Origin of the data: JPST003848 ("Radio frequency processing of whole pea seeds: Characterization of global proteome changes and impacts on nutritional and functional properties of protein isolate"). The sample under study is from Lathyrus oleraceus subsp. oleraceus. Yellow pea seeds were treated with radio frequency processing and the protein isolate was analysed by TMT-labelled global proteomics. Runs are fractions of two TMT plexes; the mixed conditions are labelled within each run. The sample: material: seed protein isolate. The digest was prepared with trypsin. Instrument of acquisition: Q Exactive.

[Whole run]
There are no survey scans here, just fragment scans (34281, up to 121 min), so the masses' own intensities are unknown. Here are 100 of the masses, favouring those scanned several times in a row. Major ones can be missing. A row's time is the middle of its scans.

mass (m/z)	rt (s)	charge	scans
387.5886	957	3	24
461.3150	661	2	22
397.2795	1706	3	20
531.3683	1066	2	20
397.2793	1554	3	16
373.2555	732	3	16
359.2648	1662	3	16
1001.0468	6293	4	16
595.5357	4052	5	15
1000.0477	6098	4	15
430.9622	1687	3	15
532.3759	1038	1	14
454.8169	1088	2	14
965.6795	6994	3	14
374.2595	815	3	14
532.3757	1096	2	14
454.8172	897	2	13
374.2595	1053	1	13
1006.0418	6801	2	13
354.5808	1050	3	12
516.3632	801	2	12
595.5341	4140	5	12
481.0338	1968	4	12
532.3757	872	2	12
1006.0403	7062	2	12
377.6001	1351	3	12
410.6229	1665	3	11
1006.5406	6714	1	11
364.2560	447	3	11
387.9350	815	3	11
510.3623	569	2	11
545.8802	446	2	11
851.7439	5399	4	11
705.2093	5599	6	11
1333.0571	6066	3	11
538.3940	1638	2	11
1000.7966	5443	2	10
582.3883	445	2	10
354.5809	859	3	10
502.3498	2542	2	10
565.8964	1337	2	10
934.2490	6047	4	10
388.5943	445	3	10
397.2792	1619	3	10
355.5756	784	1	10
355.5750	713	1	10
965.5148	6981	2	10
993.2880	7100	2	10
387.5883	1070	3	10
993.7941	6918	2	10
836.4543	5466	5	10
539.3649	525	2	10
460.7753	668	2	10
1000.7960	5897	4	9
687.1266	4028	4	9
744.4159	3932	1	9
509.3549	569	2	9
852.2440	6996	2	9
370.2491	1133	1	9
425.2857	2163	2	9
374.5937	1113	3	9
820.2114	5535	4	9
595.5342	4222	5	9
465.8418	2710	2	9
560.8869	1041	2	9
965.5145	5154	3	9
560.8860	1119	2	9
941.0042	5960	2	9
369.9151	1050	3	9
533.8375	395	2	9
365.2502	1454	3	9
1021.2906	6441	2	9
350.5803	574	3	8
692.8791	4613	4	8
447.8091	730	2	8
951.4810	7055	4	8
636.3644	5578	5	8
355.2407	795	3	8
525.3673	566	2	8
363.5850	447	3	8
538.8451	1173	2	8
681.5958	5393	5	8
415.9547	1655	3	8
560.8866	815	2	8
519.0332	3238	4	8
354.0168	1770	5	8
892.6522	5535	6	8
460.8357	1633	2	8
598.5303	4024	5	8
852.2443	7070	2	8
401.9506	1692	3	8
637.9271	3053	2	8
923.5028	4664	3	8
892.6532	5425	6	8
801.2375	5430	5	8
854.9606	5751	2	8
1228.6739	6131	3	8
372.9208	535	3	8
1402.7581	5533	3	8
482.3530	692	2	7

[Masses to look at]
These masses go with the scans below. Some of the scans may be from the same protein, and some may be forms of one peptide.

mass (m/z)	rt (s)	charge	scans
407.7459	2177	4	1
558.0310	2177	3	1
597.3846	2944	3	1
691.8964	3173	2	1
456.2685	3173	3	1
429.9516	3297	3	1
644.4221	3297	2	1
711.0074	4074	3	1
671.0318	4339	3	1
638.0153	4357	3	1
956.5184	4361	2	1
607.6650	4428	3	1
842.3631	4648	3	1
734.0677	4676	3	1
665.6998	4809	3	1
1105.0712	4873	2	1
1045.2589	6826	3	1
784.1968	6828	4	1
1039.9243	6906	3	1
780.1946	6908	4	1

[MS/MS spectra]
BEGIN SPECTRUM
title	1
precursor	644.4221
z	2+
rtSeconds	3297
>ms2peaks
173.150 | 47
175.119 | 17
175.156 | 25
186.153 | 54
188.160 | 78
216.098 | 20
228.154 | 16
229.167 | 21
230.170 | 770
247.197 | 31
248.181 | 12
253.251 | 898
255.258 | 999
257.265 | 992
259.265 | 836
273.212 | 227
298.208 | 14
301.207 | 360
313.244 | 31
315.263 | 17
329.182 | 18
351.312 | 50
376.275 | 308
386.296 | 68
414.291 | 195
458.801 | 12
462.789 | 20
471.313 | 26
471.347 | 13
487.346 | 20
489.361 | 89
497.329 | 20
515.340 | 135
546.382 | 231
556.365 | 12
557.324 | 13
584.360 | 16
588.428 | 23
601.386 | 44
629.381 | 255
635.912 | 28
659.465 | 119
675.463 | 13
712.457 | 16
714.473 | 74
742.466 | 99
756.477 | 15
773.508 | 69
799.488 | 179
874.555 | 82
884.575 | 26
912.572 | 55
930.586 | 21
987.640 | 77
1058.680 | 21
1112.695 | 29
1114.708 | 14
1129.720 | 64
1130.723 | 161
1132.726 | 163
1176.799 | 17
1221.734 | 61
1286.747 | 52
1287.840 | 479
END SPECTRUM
Fragment assignments: 230.170 whole tag | 273.212 a1 | 301.207 b1 | 329.182 LTN internal | 376.275 y1 | 386.296 a2 | 414.291 b2 | 471.347 y2-H2O | 487.346 a3 | 489.361 y2 | 497.329 b3-H2O | 515.340 b3 | 546.382 y3 | 601.386 a4 | 629.381 b4 | 635.912 p-NH3²⁺ | 659.465 y4 | 714.473 a5 | 742.466 b5 | 756.477 y5-NH3 | 773.508 y5 | 799.488 b6 | 874.555 y6 | 884.575 a7 | 912.572 b7 | 987.640 y7 | 1287.840 p
Proposed sequence: (tmt)-ALTNLGLK(tmt), 99%
Source protein: 60S ribosomal protein L12 (KIW84_011434, A0A9D5BEX2)

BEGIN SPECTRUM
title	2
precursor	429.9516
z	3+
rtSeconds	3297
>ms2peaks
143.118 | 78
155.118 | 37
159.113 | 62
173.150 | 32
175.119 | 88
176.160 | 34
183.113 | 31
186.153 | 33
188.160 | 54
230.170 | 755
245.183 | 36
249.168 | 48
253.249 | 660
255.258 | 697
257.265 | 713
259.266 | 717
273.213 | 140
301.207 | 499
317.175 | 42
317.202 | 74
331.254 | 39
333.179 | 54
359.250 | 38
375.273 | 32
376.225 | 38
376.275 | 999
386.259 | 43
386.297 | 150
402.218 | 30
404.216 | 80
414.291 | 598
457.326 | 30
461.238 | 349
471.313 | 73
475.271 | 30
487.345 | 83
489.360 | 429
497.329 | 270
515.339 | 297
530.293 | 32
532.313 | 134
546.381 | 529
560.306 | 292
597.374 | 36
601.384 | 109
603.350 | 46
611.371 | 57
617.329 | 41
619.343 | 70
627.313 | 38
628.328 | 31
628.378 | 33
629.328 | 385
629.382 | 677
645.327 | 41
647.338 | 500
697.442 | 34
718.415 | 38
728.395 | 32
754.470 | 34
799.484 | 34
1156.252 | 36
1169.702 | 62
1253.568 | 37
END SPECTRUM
Same neutral mass as scan 1, at another charge and at about the same time. The peaks in common include scan 1's b1, b2, b3, b4, b6, y1, y2 and y3.
Fragment assignments: 230.170 whole tag | 245.183 y2²⁺ | 273.213 a1 | 301.207 b1 | 359.250 y1-NH3 | 376.275 y1 | 386.297 a2 | 414.291 b2 | 487.345 a3 | 489.360 y2 | 497.329 b3-H2O | 515.339 b3 | 546.381 y3 | 601.384 a4 | 611.371 b4-H2O | 629.382 b4 | 799.484 b6
Proposed sequence: (tmt)-ALTNLGLK(tmt), 99%
Source protein: 60S ribosomal protein L12 (KIW84_011434, A0A9D5BEX2)

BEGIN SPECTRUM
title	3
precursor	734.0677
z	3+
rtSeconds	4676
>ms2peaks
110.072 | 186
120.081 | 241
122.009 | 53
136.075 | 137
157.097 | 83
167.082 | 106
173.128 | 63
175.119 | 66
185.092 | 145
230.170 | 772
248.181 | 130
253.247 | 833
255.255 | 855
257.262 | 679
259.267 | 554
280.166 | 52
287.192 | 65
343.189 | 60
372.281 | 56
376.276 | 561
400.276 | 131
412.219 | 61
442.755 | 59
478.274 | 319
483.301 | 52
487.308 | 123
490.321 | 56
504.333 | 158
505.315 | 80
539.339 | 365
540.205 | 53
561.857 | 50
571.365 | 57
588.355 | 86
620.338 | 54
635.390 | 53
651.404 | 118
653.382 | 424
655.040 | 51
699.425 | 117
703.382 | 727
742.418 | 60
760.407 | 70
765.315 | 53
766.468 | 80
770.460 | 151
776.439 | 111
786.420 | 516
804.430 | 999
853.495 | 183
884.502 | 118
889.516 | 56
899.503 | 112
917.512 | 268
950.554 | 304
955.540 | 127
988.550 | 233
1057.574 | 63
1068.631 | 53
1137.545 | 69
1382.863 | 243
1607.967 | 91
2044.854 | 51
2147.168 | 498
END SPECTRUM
Fragment assignments: 136.075 imm. Y | 157.097 PS-CO internal | 167.082 PS-H2O internal | 185.092 PS internal | 230.170 whole tag | 287.192 b1 | 372.281 a2 | 376.276 y1 | 400.276 b2 | 412.219 PSIN internal | 487.308 b3 | 539.339 y2 | 588.355 b4 | 653.382 y3 | 703.382 b5 | 766.468 y4 | 776.439 a6 | 786.420 b6-H2O | 804.430 b6 | 853.495 y5 | 889.516 a7 | 899.503 b7-H2O | 917.512 b7 | 950.554 y6 | 988.550 b8 | 1137.545 b9
Proposed sequence: [+229.1629]-GLSTDTIAC[+45.9877]LPSINYK[+229.1629], 90%
Source protein: RING-type domain-containing protein (KIW84_066289, A0A9D4WJF7)

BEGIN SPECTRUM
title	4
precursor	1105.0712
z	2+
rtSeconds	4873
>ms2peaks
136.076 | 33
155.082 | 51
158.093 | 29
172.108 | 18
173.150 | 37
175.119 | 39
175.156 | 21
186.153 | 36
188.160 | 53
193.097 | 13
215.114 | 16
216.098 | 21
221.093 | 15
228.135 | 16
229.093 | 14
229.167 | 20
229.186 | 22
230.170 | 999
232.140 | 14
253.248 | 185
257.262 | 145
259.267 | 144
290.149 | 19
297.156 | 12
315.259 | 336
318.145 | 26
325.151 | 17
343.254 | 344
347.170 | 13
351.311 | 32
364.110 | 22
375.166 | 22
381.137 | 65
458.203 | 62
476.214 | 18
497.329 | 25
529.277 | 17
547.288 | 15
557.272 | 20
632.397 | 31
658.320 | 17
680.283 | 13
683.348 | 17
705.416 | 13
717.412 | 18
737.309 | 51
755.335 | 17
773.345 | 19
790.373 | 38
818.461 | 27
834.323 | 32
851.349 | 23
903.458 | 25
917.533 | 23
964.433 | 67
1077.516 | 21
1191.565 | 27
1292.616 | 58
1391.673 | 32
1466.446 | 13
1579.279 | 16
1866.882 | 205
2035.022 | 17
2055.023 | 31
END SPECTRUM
Fragment assignments: 136.076 imm. Y | 158.093 y1-NH3 | 175.119 y1 | 215.114 y2-NH3 | 228.135 GGL internal | 229.093 NGG internal | 230.170 whole tag | 232.140 y2 | 315.259 a1 | 318.145 PGY internal | 343.254 b1 | 364.110 y3-NH3 | 375.166 PGYG internal | 381.137 y3 | 476.214 PGYGT internal | 497.329 b3 | 680.283 y6 | 717.412 b5 | 737.309 y7 | 818.461 b6 | 834.323 y8-NH3 | 851.349 y8 | 917.533 b7 | 964.433 y9 | 1077.516 y10 | 1191.565 y11 | 1292.616 y12 | 1391.673 y13 | 1866.882 y18 | 2035.022 b18
Proposed sequence: [+229.1629]-LPGYGTVTNIINGGLEC[+45.9877]GR, 90%
Source protein: Endochitinase A2 (CHI2, P21226)

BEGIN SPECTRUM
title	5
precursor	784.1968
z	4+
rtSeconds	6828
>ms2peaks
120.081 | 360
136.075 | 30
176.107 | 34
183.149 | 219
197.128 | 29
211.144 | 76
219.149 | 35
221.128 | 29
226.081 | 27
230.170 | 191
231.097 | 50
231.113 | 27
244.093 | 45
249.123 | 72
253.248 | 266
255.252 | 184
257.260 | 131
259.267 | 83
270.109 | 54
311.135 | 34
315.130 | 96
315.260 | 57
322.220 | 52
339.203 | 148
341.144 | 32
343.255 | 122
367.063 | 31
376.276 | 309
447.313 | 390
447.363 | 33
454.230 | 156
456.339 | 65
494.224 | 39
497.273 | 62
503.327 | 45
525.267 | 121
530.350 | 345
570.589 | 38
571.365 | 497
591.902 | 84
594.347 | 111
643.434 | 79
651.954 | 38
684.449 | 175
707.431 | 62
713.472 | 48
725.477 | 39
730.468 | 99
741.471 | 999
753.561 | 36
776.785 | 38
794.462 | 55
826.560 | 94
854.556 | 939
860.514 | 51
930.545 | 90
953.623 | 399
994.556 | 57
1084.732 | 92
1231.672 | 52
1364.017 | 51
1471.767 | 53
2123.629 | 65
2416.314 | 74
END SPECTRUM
Fragment assignments: 120.081 imm. F | 183.149 PI-CO internal | 211.144 PI internal | 221.128 FT-CO internal | 230.170 whole tag | 231.097 TE internal | 231.113 FT-H2O internal | 244.093 QD internal | 249.123 FT internal | 315.130 QDA internal | 315.260 a1 | 339.203 PIQ internal | 343.255 b1 | 376.276 y1 | 447.313 y2 | 454.230 PIQD internal | 456.339 b2 | 525.267 PIQDA internal | 530.350 y3-CH4SO | 571.365 b3 | 594.347 y3 | 643.434 y4-CH4SO | 684.449 b4 | 707.431 y4 | 713.472 a5 | 730.468 y5-CH4SO | 741.471 b5 | 794.462 y5 | 826.560 a6 | 854.556 b6 | 930.545 y7-CH4SO | 953.623 b7 | 1231.672 y10-CH4SO
Proposed sequence: (tmt)-LIDLGLVFTPIQDAITEAAESLM(ox)AK(tmt), 99%
Source protein: NAD-dependent epimerase/dehydratase domain-containing protein (KIW84_014678, A0A9D5BNQ3)

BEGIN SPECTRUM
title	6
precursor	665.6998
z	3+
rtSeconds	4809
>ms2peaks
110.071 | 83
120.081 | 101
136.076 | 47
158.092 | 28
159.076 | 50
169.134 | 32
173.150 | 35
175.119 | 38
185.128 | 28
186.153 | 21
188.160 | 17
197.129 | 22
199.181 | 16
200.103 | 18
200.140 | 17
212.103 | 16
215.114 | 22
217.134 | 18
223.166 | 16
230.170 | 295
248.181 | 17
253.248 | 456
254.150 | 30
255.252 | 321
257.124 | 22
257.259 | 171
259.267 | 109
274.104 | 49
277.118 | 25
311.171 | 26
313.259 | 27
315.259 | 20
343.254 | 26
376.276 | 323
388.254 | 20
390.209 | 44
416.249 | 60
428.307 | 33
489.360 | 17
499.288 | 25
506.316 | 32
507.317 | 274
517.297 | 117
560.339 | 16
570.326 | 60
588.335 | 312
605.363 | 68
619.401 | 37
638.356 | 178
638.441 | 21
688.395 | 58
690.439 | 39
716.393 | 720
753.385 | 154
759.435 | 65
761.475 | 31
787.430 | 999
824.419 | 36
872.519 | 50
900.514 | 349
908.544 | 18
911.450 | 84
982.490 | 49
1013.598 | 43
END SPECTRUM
Fragment assignments: 159.076 AS internal | 185.128 AL internal | 200.103 AQ internal | 230.170 whole tag | 274.104 SAD internal | 311.171 y3-NH3²⁺ | 376.276 y1 | 388.254 a1 | 416.249 b1 | 499.288 b2-H2O | 507.317 y2 | 517.297 b2 | 560.339 a3 | 570.326 b3-H2O | 588.335 b3 | 638.356 y3 | 688.395 a4 | 716.393 b4 | 753.385 y4 | 759.435 a5 | 787.430 b5 | 824.419 y5 | 872.519 a6 | 900.514 b6 | 911.450 y6 | 982.490 y7 | 1013.598 b7
Proposed sequence: (tmt)-WTAQALLASADMMK(tmt), 99%
Source protein: Eukaryotic translation initiation factor 3 subunit D (KIW84_030647, A0A9D4XPX7)

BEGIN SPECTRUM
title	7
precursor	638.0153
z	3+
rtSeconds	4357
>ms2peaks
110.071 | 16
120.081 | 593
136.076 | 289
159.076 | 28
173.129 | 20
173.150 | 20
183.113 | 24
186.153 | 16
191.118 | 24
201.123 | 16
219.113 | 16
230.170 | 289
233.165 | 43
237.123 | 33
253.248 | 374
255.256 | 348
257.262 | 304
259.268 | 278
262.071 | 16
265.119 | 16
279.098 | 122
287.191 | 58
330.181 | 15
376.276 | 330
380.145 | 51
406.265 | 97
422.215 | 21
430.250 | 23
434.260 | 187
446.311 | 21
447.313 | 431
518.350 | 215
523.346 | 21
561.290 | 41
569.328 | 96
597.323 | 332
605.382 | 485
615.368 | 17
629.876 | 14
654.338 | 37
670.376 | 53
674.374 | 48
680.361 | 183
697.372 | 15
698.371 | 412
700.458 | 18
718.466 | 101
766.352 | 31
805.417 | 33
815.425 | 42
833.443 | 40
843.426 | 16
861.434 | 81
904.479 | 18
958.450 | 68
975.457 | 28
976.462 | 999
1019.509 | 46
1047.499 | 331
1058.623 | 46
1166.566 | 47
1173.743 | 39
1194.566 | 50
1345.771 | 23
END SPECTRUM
Fragment assignments: 120.081 imm. F | 136.076 imm. Y | 159.076 SA internal | 173.129 LS-CO internal | 183.113 LS-H2O internal | 191.118 AF-CO internal | 201.123 LS internal | 219.113 AF internal | 230.170 whole tag | 237.123 YT-CO internal | 265.119 YT internal | 279.098 YD internal | 287.191 b1 | 376.276 y1 | 380.145 TYD internal | 406.265 a2 | 434.260 b2 | 447.313 y2 | 518.350 y3 | 569.328 a3 | 597.323 b3 | 605.382 y4 | 670.376 a4 | 680.361 b4-H2O | 698.371 b4 | 700.458 y5-H2O | 718.466 y5 | 833.443 a5 | 843.426 b5-H2O | 861.434 b5 | 958.450 b6-H2O | 976.462 b6 | 1019.509 a7 | 1047.499 b7 | 1166.566 a8 | 1194.566 b8
Proposed sequence: (tmt)-GFYTYDAFLSAAK(tmt), 99%
Source protein: a variant or close relative of Endochitinase A2 (CHI2, P21226)

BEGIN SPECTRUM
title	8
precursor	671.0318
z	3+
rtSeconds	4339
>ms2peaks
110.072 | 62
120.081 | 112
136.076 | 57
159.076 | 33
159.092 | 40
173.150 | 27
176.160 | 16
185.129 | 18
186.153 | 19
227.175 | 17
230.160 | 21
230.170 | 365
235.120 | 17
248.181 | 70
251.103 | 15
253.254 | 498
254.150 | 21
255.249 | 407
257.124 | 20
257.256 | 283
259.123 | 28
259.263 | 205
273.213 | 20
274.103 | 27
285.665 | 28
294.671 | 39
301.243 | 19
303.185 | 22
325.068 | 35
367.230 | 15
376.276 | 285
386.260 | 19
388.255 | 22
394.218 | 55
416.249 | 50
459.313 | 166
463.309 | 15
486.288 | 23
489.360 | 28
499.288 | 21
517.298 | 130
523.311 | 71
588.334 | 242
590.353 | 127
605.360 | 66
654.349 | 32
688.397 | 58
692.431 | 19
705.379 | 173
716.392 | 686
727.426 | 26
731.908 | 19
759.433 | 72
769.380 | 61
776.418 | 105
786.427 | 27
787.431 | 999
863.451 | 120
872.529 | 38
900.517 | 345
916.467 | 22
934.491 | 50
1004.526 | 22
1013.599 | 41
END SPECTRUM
Relative to scan 6, the neutral mass is about 16.00 Da heavier. Recurring here: scan 6's b1, b2, b3, b4, b5, b6, b7 and y1. Shifted by that mass: scan 6's y2 to 523.311, y3 to 654.349, y4 to 769.380.
Fragment assignments: 159.076 AS internal | 159.092 imm. W | 185.129 AL internal | 227.175 LL internal | 230.170 whole tag | 274.103 SAD internal | 376.276 y1 | 388.255 a1 | 416.249 b1 | 459.313 y2-CH4SO | 499.288 b2-H2O | 517.298 b2 | 523.311 y2 | 588.334 b3 | 590.353 y3-CH4SO | 654.349 y3 | 688.397 a4 | 705.379 y4-CH4SO | 716.392 b4 | 759.433 a5 | 769.380 y4 | 776.418 y5-CH4SO | 787.431 b5 | 863.451 y6-CH4SO | 900.517 b6 | 934.491 y7-CH4SO | 1013.599 b7
Proposed sequence: (tmt)-WTAQALLASADMM(ox)K(tmt), 98%
Source protein: Eukaryotic translation initiation factor 3 subunit D (KIW84_030647, A0A9D4XPX7)

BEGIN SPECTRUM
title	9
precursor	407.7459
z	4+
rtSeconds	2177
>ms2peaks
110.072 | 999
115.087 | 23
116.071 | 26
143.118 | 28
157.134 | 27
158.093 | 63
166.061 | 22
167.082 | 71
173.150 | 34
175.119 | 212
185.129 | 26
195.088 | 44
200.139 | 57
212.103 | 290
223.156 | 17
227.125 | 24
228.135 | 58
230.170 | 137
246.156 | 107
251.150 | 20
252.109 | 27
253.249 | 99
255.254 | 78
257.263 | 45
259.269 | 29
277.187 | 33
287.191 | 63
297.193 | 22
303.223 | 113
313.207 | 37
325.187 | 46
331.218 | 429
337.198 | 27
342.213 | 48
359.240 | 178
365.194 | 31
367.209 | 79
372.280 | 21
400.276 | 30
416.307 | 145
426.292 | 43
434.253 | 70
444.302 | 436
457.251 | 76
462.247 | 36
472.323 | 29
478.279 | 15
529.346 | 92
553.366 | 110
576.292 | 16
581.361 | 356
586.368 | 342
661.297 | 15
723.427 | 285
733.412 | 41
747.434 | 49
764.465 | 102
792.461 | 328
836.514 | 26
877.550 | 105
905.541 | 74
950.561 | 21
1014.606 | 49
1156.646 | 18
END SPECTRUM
Fragment assignments: 110.072 imm. H | 157.134 LA-CO internal | 158.093 y1-NH3 | 175.119 y1 | 185.129 LA internal | 195.088 HG internal | 200.139 NI-CO internal | 212.103 PN internal | 223.156 LH-CO internal | 228.135 NI internal | 230.170 whole tag | 246.156 y2 | 251.150 LH internal | 252.109 HGG internal | 303.223 a1 | 325.187 PNI internal | 331.218 b1 | 342.213 y3-NH3 | 359.240 y3 | 365.194 NIH internal | 367.209 b8³⁺ | 416.307 a2 | 426.292 b2-H2O | 444.302 b2 | 462.247 LHPN internal | 472.323 y4 | 529.346 y5 | 553.366 a3 | 576.292 PNIHGG internal | 581.361 b3 | 586.368 y6 | 723.427 y7 | 764.465 a5 | 792.461 b5 | 836.514 y8 | 877.550 a6 | 905.541 b6 | 950.561 y9 | 1156.646 b9
Proposed sequence: (tmt)-TLHPNIHGGILAR, 99%
Source protein: MGS-like domain-containing protein (KIW84_056180, A0A9D5AKZ2)

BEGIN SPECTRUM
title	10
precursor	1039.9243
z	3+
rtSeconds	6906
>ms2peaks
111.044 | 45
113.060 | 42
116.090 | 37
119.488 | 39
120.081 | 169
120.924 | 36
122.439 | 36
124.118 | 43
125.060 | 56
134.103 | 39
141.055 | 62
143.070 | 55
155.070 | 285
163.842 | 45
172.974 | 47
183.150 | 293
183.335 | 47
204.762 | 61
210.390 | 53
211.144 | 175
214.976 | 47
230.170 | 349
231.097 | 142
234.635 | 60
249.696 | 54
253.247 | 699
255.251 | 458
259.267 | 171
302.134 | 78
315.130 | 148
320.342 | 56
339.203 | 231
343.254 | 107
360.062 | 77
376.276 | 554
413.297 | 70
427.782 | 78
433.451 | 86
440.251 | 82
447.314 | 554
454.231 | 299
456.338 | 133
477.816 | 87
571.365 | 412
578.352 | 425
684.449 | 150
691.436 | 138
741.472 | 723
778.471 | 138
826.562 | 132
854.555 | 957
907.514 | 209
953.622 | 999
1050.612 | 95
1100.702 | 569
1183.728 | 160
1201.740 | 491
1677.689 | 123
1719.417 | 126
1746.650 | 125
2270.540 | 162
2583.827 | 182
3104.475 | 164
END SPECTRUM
Relative to scan 5, the neutral mass is about 16.01 Da lighter. Shared peaks include scan 5's b2, b3, b4, b5, b6, b7, y1 and y2. Shifted by that mass: that scan's y3 to 578.352, y4 to 691.436, y5 to 778.471.
Fragment assignments: 120.081 imm. F | 183.150 PI-CO internal | 211.144 PI internal | 230.170 whole tag | 231.097 TE internal | 302.134 TEA internal | 315.130 QDA internal | 339.203 PIQ internal | 343.254 b1 | 376.276 y1 | 440.251 TPIQ internal | 447.314 y2 | 454.231 PIQD internal | 456.338 b2 | 571.365 b3 | 578.352 y3 | 684.449 b4 | 691.436 y4 | 741.472 b5 | 778.471 y5 | 826.562 a6 | 854.555 b6 | 907.514 y6 | 953.622 b7 | 1100.702 b8 | 1183.728 b9-H2O | 1201.740 b9
Proposed sequence: (tmt)-LIDLGLVFTPIQDAITEAAESLMAK(tmt), 99%
Source protein: NAD-dependent epimerase/dehydratase domain-containing protein (KIW84_014678, A0A9D5BNQ3)

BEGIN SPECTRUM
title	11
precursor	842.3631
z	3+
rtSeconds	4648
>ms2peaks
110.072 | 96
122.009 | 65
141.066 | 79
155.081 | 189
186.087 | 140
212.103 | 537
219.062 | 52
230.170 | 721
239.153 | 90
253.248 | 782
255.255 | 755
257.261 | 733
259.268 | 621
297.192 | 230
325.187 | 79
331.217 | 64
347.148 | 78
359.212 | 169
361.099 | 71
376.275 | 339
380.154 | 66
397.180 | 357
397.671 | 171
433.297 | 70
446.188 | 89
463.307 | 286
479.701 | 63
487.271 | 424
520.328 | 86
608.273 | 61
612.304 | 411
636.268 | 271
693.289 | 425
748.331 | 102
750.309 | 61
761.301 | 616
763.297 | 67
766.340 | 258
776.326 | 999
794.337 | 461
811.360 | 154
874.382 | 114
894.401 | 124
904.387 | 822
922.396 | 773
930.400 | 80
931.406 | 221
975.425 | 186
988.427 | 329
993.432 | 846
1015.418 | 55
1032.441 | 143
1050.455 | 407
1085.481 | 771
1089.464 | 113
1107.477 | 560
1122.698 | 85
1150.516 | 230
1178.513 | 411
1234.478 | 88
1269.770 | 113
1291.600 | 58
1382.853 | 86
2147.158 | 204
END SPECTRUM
Fragment assignments: 155.081 PG internal | 186.087 AGG internal | 212.103 PGG internal | 230.170 whole tag | 325.187 PGGL internal | 331.217 a1 | 359.212 b1 | 361.099 C[+45.9877]PGG internal | 376.275 y1 | 463.307 y2 | 487.271 b2 | 608.273 a3 | 612.304 y3 | 636.268 b3 | 693.289 b4 | 761.301 y4 | 766.340 a5 | 776.326 b5-H2O | 794.337 b5 | 874.382 y5 | 894.401 a6 | 904.387 b6-H2O | 922.396 b6 | 931.406 y6 | 975.425 b7-H2O | 988.427 y7 | 993.432 b7 | 1032.441 b8-H2O | 1050.455 b8 | 1085.481 y8 | 1089.464 b9-H2O | 1107.477 b9 | 1150.516 a10 | 1178.513 b10 | 1234.478 y9 | 1291.600 b11
Proposed sequence: [+229.1629]-EQC[+45.9877]GTQAGGALC[+45.9877]PGGLC[+45.9877]C[+45.9877]SK[+229.1629], 90%
Source protein: Endochitinase A2 (CHI2, P21226)

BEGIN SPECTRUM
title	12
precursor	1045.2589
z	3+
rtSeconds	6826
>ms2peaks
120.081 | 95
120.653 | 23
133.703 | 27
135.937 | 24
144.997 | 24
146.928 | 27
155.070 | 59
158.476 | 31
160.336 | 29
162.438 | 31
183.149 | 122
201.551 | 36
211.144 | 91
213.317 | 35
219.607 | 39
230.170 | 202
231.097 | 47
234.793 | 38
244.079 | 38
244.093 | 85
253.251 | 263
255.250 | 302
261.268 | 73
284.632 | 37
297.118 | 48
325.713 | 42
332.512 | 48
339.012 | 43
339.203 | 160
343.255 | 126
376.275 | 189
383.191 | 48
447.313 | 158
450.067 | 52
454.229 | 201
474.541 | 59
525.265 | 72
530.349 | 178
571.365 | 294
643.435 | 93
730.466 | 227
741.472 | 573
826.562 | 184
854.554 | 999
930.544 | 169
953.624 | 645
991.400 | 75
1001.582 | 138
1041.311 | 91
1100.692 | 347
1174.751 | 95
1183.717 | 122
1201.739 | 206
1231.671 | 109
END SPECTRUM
The same neutral mass as scan 5, in a different charge state and at about the same time. Shared peaks include that scan's b1, b3, b5, b6, b7, y1 and y2.
Fragment assignments: 120.081 imm. F | 183.149 PI-CO internal | 211.144 PI internal | 230.170 whole tag | 231.097 TE internal | 244.093 QD internal | 339.203 PIQ internal | 343.255 b1 | 376.275 y1 | 447.313 y2 | 454.229 PIQD internal | 525.265 PIQDA internal | 530.349 y3-CH4SO | 571.365 b3 | 643.435 y4-CH4SO | 730.466 y5-CH4SO | 741.472 b5 | 826.562 a6 | 854.554 b6 | 930.544 y7-CH4SO | 953.624 b7 | 1001.582 y8-CH4SO | 1100.692 b8 | 1201.739 b9 | 1231.671 y10-CH4SO
Proposed sequence: (tmt)-LIDLGLVFTPIQDAITEAAESLM(ox)AK(tmt), 90%
Source protein: NAD-dependent epimerase/dehydratase domain-containing protein (KIW84_014678, A0A9D5BNQ3)

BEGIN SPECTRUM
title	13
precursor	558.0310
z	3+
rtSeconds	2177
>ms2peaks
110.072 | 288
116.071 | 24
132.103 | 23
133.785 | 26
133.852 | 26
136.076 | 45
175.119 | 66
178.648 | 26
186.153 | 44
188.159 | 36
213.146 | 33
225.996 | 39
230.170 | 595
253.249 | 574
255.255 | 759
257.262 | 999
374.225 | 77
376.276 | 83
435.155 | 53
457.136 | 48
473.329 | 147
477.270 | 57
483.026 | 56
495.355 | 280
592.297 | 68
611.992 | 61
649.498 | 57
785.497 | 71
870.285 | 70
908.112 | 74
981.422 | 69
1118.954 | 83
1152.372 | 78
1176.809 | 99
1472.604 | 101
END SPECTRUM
Fragment assignments: none
Proposed sequence: not identified

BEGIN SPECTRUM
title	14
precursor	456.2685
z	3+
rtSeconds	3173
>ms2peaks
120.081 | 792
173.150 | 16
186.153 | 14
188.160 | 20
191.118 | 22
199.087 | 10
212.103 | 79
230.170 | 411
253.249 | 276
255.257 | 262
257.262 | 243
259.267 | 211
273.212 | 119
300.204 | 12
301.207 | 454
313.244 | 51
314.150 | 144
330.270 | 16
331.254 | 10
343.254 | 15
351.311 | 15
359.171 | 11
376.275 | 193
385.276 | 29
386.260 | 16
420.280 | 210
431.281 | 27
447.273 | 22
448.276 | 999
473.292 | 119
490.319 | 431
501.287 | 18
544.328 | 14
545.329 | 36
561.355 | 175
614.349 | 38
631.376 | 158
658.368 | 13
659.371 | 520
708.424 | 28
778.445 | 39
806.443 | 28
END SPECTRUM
Fragment assignments: 120.081 imm. F | 212.103 PN internal | 230.170 whole tag | 273.212 a1 | 301.207 b1 | 359.171 FPN internal | 376.275 y1 | 420.280 a2 | 448.276 b2 | 473.292 y2-NH3 | 490.319 y2 | 544.328 y3-NH3 | 545.329 b3 | 561.355 y3 | 631.376 a4 | 659.371 b4 | 708.424 y4 | 778.445 a5 | 806.443 b5
Proposed sequence: (tmt)-AFPNFANK(tmt), 99%
Source protein: Endochitinase A2 (CHI2, P21226)

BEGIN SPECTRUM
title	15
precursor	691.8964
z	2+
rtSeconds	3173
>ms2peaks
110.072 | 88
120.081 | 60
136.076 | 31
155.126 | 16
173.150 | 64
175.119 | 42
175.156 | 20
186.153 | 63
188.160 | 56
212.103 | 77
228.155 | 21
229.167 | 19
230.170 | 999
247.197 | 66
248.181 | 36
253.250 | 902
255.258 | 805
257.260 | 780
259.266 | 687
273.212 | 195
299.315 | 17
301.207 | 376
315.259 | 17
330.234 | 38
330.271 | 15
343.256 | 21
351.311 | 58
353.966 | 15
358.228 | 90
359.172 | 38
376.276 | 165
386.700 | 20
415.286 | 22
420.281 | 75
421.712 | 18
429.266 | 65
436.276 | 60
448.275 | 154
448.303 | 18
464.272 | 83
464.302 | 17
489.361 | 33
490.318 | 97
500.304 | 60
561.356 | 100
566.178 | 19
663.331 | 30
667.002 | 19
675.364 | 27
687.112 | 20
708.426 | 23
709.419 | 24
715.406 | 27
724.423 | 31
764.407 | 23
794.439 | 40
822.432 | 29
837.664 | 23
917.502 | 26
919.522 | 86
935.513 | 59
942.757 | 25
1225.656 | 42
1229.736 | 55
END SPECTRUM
Compared with scan 14, the neutral mass is about 15.99 Da heavier. The peaks in common include that scan's b1, b2, y1, y2, y3 and y4. Moved by the same mass: scan 14's b4 to 675.364, b5 to 822.432.
Fragment assignments: 120.081 imm. F | 230.170 whole tag | 273.212 a1 | 301.207 b1 | 376.276 y1 | 420.281 a2 | 448.275 b2 | 490.318 y2 | 561.356 y3 | 675.364 b4 | 708.426 y4 | 794.439 a5 | 822.432 b5 | 935.513 y6
Proposed sequence: (tmt)-AFP(ox)NFANK(tmt), 75% / another sequence or form, 25%
Source protein: Endochitinase A2 (CHI2, P21226), if the peptide is right

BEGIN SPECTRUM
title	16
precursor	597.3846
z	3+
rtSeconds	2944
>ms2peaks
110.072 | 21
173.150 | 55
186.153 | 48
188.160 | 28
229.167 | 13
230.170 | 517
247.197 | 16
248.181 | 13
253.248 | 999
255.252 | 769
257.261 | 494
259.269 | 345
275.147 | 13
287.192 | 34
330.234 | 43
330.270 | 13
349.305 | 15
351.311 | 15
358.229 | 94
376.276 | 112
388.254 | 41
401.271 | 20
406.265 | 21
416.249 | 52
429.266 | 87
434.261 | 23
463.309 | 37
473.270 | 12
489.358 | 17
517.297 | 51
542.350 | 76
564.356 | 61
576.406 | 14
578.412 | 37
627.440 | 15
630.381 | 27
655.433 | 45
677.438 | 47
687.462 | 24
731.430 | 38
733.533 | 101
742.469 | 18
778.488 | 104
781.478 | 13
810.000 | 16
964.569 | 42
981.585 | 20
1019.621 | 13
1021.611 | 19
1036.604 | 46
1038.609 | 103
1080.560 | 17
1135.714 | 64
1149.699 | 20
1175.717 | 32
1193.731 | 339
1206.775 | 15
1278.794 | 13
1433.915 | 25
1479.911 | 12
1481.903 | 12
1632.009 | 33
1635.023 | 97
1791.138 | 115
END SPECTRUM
Fragment assignments: 230.170 whole tag | 330.234 a1 | 358.229 b1 | 376.276 y1 | 401.271 a2 | 429.266 b2 | 542.350 b3 | 627.440 a4 | 655.433 b4 | 733.533 y2 | 742.469 b5 | 1135.714 y6
Proposed sequence: (tmt)-QALISLSDK(tmt)K(tmt), 60% / (tmt)-QALLSLSDK(tmt)K(tmt), 30%
Source protein: MGS-like domain-containing protein (KIW84_056180, A0A9D5AKZ2)

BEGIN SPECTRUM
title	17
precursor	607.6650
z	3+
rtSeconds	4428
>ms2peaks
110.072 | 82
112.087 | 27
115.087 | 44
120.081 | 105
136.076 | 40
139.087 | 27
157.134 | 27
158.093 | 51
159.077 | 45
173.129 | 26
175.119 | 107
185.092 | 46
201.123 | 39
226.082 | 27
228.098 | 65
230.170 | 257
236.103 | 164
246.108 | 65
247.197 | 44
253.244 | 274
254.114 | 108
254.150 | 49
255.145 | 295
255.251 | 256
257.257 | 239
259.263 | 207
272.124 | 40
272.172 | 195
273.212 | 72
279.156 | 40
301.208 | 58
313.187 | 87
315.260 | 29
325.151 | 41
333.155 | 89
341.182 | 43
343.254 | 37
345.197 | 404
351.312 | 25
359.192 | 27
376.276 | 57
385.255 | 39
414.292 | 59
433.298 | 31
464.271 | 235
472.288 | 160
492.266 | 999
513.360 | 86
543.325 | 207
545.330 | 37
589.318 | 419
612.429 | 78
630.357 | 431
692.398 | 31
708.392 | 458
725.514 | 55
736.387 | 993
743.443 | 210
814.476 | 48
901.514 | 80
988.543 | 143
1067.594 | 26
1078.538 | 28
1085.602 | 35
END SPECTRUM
Fragment assignments: 112.087 imm. R-NH3 | 120.081 imm. F | 158.093 y1-NH3 | 159.077 SA internal | 173.129 LS-CO internal | 175.119 y1 | 185.092 PS internal | 201.123 LS internal | 228.098 SSA-H2O internal | 230.170 whole tag | 246.108 SSA internal | 254.114 PSS-H2O internal | 255.145 y2-NH3 | 272.124 PSS internal | 272.172 y2 | 345.197 b1 | 359.192 SSAL internal | 385.255 y3 | 464.271 a2 | 472.288 y4 | 492.266 b2 | 543.325 y5 | 589.318 b3 | 630.357 y6 | 708.392 a4 | 736.387 b4 | 743.443 y7 | 814.476 y8 | 901.514 y9 | 988.543 y10 | 1067.594 y11-H2O | 1078.538 b8 | 1085.602 y11
Proposed sequence: (tmt)-DFPFPSSALSASLPR, 75% / another sequence or form, 25%

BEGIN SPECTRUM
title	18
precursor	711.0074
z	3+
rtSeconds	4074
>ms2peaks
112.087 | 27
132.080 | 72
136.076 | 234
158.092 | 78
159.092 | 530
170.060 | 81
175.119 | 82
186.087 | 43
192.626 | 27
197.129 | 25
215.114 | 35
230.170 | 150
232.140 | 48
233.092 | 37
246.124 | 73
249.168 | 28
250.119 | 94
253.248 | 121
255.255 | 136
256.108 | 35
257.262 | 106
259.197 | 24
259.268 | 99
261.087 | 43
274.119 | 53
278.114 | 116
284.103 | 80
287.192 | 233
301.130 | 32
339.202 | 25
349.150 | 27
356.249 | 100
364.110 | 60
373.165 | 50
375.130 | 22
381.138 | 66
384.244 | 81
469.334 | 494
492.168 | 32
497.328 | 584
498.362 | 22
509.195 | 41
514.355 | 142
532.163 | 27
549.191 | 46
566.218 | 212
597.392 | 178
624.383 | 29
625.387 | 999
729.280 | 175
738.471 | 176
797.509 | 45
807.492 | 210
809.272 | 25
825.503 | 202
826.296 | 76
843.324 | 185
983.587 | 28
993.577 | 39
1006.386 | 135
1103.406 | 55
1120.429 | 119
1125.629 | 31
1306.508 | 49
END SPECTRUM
Fragment assignments: 112.087 imm. R-NH3 | 136.076 imm. Y | 158.092 y1-NH3 | 159.092 imm. W | 175.119 y1 | 186.087 GQ internal | 215.114 y2-NH3 | 230.170 whole tag | 232.140 y2 | 246.124 SW-CO internal | 250.119 NY-CO internal | 256.108 SW-H2O internal | 259.197 a1 | 274.119 SW internal | 278.114 NY internal | 287.192 b1 | 301.130 WN internal | 339.202 PIQ internal | 349.150 YGQ internal | 356.249 a2 | 364.110 y3-NH3 | 381.138 y3 | 384.244 b2 | 469.334 a3 | 492.168 y4-NH3 | 497.328 b3 | 509.195 y4 | 549.191 y5-NH3 | 566.218 y5 | 597.392 a4 | 625.387 b4 | 729.280 y6 | 738.471 b5 | 797.509 a6 | 807.492 b6-H2O | 825.503 b6 | 826.296 y7-NH3 | 843.324 y7 | 993.577 b7-H2O | 1006.386 y8 | 1103.406 y9-NH3 | 1120.429 y9 | 1125.629 b8 | 1306.508 y10
Proposed sequence: [+229.1629]-GPIQISWNYNYGQC[+45.9877]GR, 90%
Source protein: Endochitinase A2 (CHI2, P21226)

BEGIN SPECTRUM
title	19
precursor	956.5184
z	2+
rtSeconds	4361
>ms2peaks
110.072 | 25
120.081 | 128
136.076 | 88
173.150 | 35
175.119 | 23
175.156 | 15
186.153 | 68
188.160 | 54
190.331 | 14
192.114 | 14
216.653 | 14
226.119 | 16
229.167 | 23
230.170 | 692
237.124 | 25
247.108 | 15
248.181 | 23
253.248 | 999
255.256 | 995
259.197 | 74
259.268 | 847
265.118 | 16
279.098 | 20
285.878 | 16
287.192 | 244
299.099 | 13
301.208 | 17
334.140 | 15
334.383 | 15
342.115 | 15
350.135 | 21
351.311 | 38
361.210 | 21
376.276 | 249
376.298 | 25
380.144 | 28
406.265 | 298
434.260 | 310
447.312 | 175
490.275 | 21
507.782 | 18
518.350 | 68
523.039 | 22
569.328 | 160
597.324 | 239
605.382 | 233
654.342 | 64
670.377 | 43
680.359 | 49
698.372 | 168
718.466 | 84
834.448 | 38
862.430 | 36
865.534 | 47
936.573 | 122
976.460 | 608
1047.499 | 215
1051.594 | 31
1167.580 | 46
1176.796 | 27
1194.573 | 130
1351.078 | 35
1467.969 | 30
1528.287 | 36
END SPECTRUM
The same neutral mass as scan 7, in a different charge state and at about the same time. Recurring here: that scan's b6, b7, b8, y1, y2, y3, y4 and y5.
Fragment assignments: 120.081 imm. F | 136.076 imm. Y | 230.170 whole tag | 237.124 YT-CO internal | 247.108 YT-H2O internal | 259.197 a1 | 265.118 YT internal | 279.098 YD internal | 287.192 b1 | 334.140 DAF internal | 350.135 YDA internal | 376.276 y1 | 380.144 TYD internal | 406.265 a2 | 434.260 b2 | 447.312 y2 | 518.350 y3 | 569.328 a3 | 597.324 b3 | 605.382 y4 | 670.377 a4 | 680.359 b4-H2O | 698.372 b4 | 718.466 y5 | 865.534 y6 | 936.573 y7 | 976.460 b6 | 1047.499 b7 | 1051.594 y8 | 1194.573 b8
Proposed sequence: (tmt)-GFYTYDAFLSAAK(tmt), 99%
Source protein: a variant or close relative of Endochitinase A2 (CHI2, P21226)

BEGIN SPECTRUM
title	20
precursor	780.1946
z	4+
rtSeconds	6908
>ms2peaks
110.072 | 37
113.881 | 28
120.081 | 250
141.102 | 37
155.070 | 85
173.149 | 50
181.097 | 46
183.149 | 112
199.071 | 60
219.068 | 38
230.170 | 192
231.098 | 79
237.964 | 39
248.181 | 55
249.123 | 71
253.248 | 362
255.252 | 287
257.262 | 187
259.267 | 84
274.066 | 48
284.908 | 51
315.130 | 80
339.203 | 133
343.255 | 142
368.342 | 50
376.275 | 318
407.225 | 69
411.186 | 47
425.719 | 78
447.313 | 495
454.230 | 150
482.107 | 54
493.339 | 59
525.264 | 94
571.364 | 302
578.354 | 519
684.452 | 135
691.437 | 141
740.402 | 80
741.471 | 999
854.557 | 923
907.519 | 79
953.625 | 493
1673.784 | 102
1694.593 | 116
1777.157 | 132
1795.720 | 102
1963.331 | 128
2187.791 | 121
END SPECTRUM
Same neutral mass as scan 10, in a different charge state and at about the same time. The peaks in common include that scan's b5, b6, b7, y1, y2, y3, y4 and y6.
Fragment assignments: 120.081 imm. F | 230.170 whole tag | 231.098 TE internal | 249.123 FT internal | 315.130 QDA internal | 339.203 PIQ internal | 343.255 b1 | 376.275 y1 | 447.313 y2 | 454.230 PIQD internal | 525.264 PIQDA internal | 571.364 b3 | 578.354 y3 | 684.452 b4 | 691.437 y4 | 741.471 b5 | 854.557 b6 | 907.519 y6 | 953.625 b7
Proposed sequence: (tmt)-LIDLGLVFTPIQDAITEAAESLMAK(tmt), 90%
Source protein: NAD-dependent epimerase/dehydratase domain-containing protein (KIW84_014678, A0A9D5BNQ3)

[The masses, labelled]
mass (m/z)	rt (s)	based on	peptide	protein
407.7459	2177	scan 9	(tmt)-TLHPNIHGGILAR	MGS-like domain-containing protein (A0A9D5AKZ2)
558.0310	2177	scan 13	unknown	-
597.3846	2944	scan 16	(tmt)-QALISLSDK(tmt)K(tmt) (I or L uncertain)	MGS-like domain-containing protein (A0A9D5AKZ2)
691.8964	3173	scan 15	(tmt)-AFP(ox)NFANK(tmt) (uncertain)	CHI2, if the peptide is right
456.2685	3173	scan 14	(tmt)-AFPNFANK(tmt)	CHI2
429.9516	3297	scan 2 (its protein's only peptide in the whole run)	(tmt)-ALTNLGLK(tmt)	60S ribosomal protein L12 (A0A9D5BEX2) (rests on one peptide)
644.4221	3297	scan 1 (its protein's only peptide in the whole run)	(tmt)-ALTNLGLK(tmt)	60S ribosomal protein L12 (A0A9D5BEX2) (rests on one peptide)
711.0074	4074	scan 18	[+229.1629]-GPIQISWNYNYGQC[+45.9877]GR	CHI2
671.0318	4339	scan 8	(tmt)-WTAQALLASADMM(ox)K(tmt)	Eukaryotic translation initiation factor 3 subunit D (A0A9D4XPX7)
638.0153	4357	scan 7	(tmt)-GFYTYDAFLSAAK(tmt)	a variant or close relative of CHI2
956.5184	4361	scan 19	(tmt)-GFYTYDAFLSAAK(tmt)	a variant or close relative of CHI2
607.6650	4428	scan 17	(tmt)-DFPFPSSALSASLPR (uncertain)	-
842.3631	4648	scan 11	[+229.1629]-EQC[+45.9877]GTQAGGALC[+45.9877]PGGLC[+45.9877]C[+45.9877]SK[+229.1629]	CHI2
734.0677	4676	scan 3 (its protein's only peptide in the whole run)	[+229.1629]-GLSTDTIAC[+45.9877]LPSINYK[+229.1629]	RING-type domain-containing protein (A0A9D4WJF7) (rests on one peptide)
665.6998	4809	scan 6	(tmt)-WTAQALLASADMMK(tmt)	Eukaryotic translation initiation factor 3 subunit D (A0A9D4XPX7)
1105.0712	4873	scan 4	[+229.1629]-LPGYGTVTNIINGGLEC[+45.9877]GR	CHI2
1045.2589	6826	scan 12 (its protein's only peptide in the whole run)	(tmt)-LIDLGLVFTPIQDAITEAAESLM(ox)AK(tmt)	NAD-dependent epimerase/dehydratase domain-containing protein (A0A9D5BNQ3) (rests on one peptide)
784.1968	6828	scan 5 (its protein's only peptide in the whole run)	(tmt)-LIDLGLVFTPIQDAITEAAESLM(ox)AK(tmt)	NAD-dependent epimerase/dehydratase domain-containing protein (A0A9D5BNQ3) (rests on one peptide)
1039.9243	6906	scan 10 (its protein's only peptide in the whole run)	(tmt)-LIDLGLVFTPIQDAITEAAESLMAK(tmt)	NAD-dependent epimerase/dehydratase domain-containing protein (A0A9D5BNQ3) (rests on one peptide)
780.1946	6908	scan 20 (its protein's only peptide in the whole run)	(tmt)-LIDLGLVFTPIQDAITEAAESLMAK(tmt)	NAD-dependent epimerase/dehydratase domain-containing protein (A0A9D5BNQ3) (rests on one peptide)

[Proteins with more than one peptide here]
- Scans 4, 7, 11, 14, 18 and 19: 5 peptides of Endochitinase A2 (CHI2, P21226) or of its close relatives. Scan 15 may belong here too.
- Scans 9 and 16: 2 peptides of MGS-like domain-containing protein (KIW84_056180, A0A9D5AKZ2). These scans cover residues 81-90 and 142-154 of its 602 residues.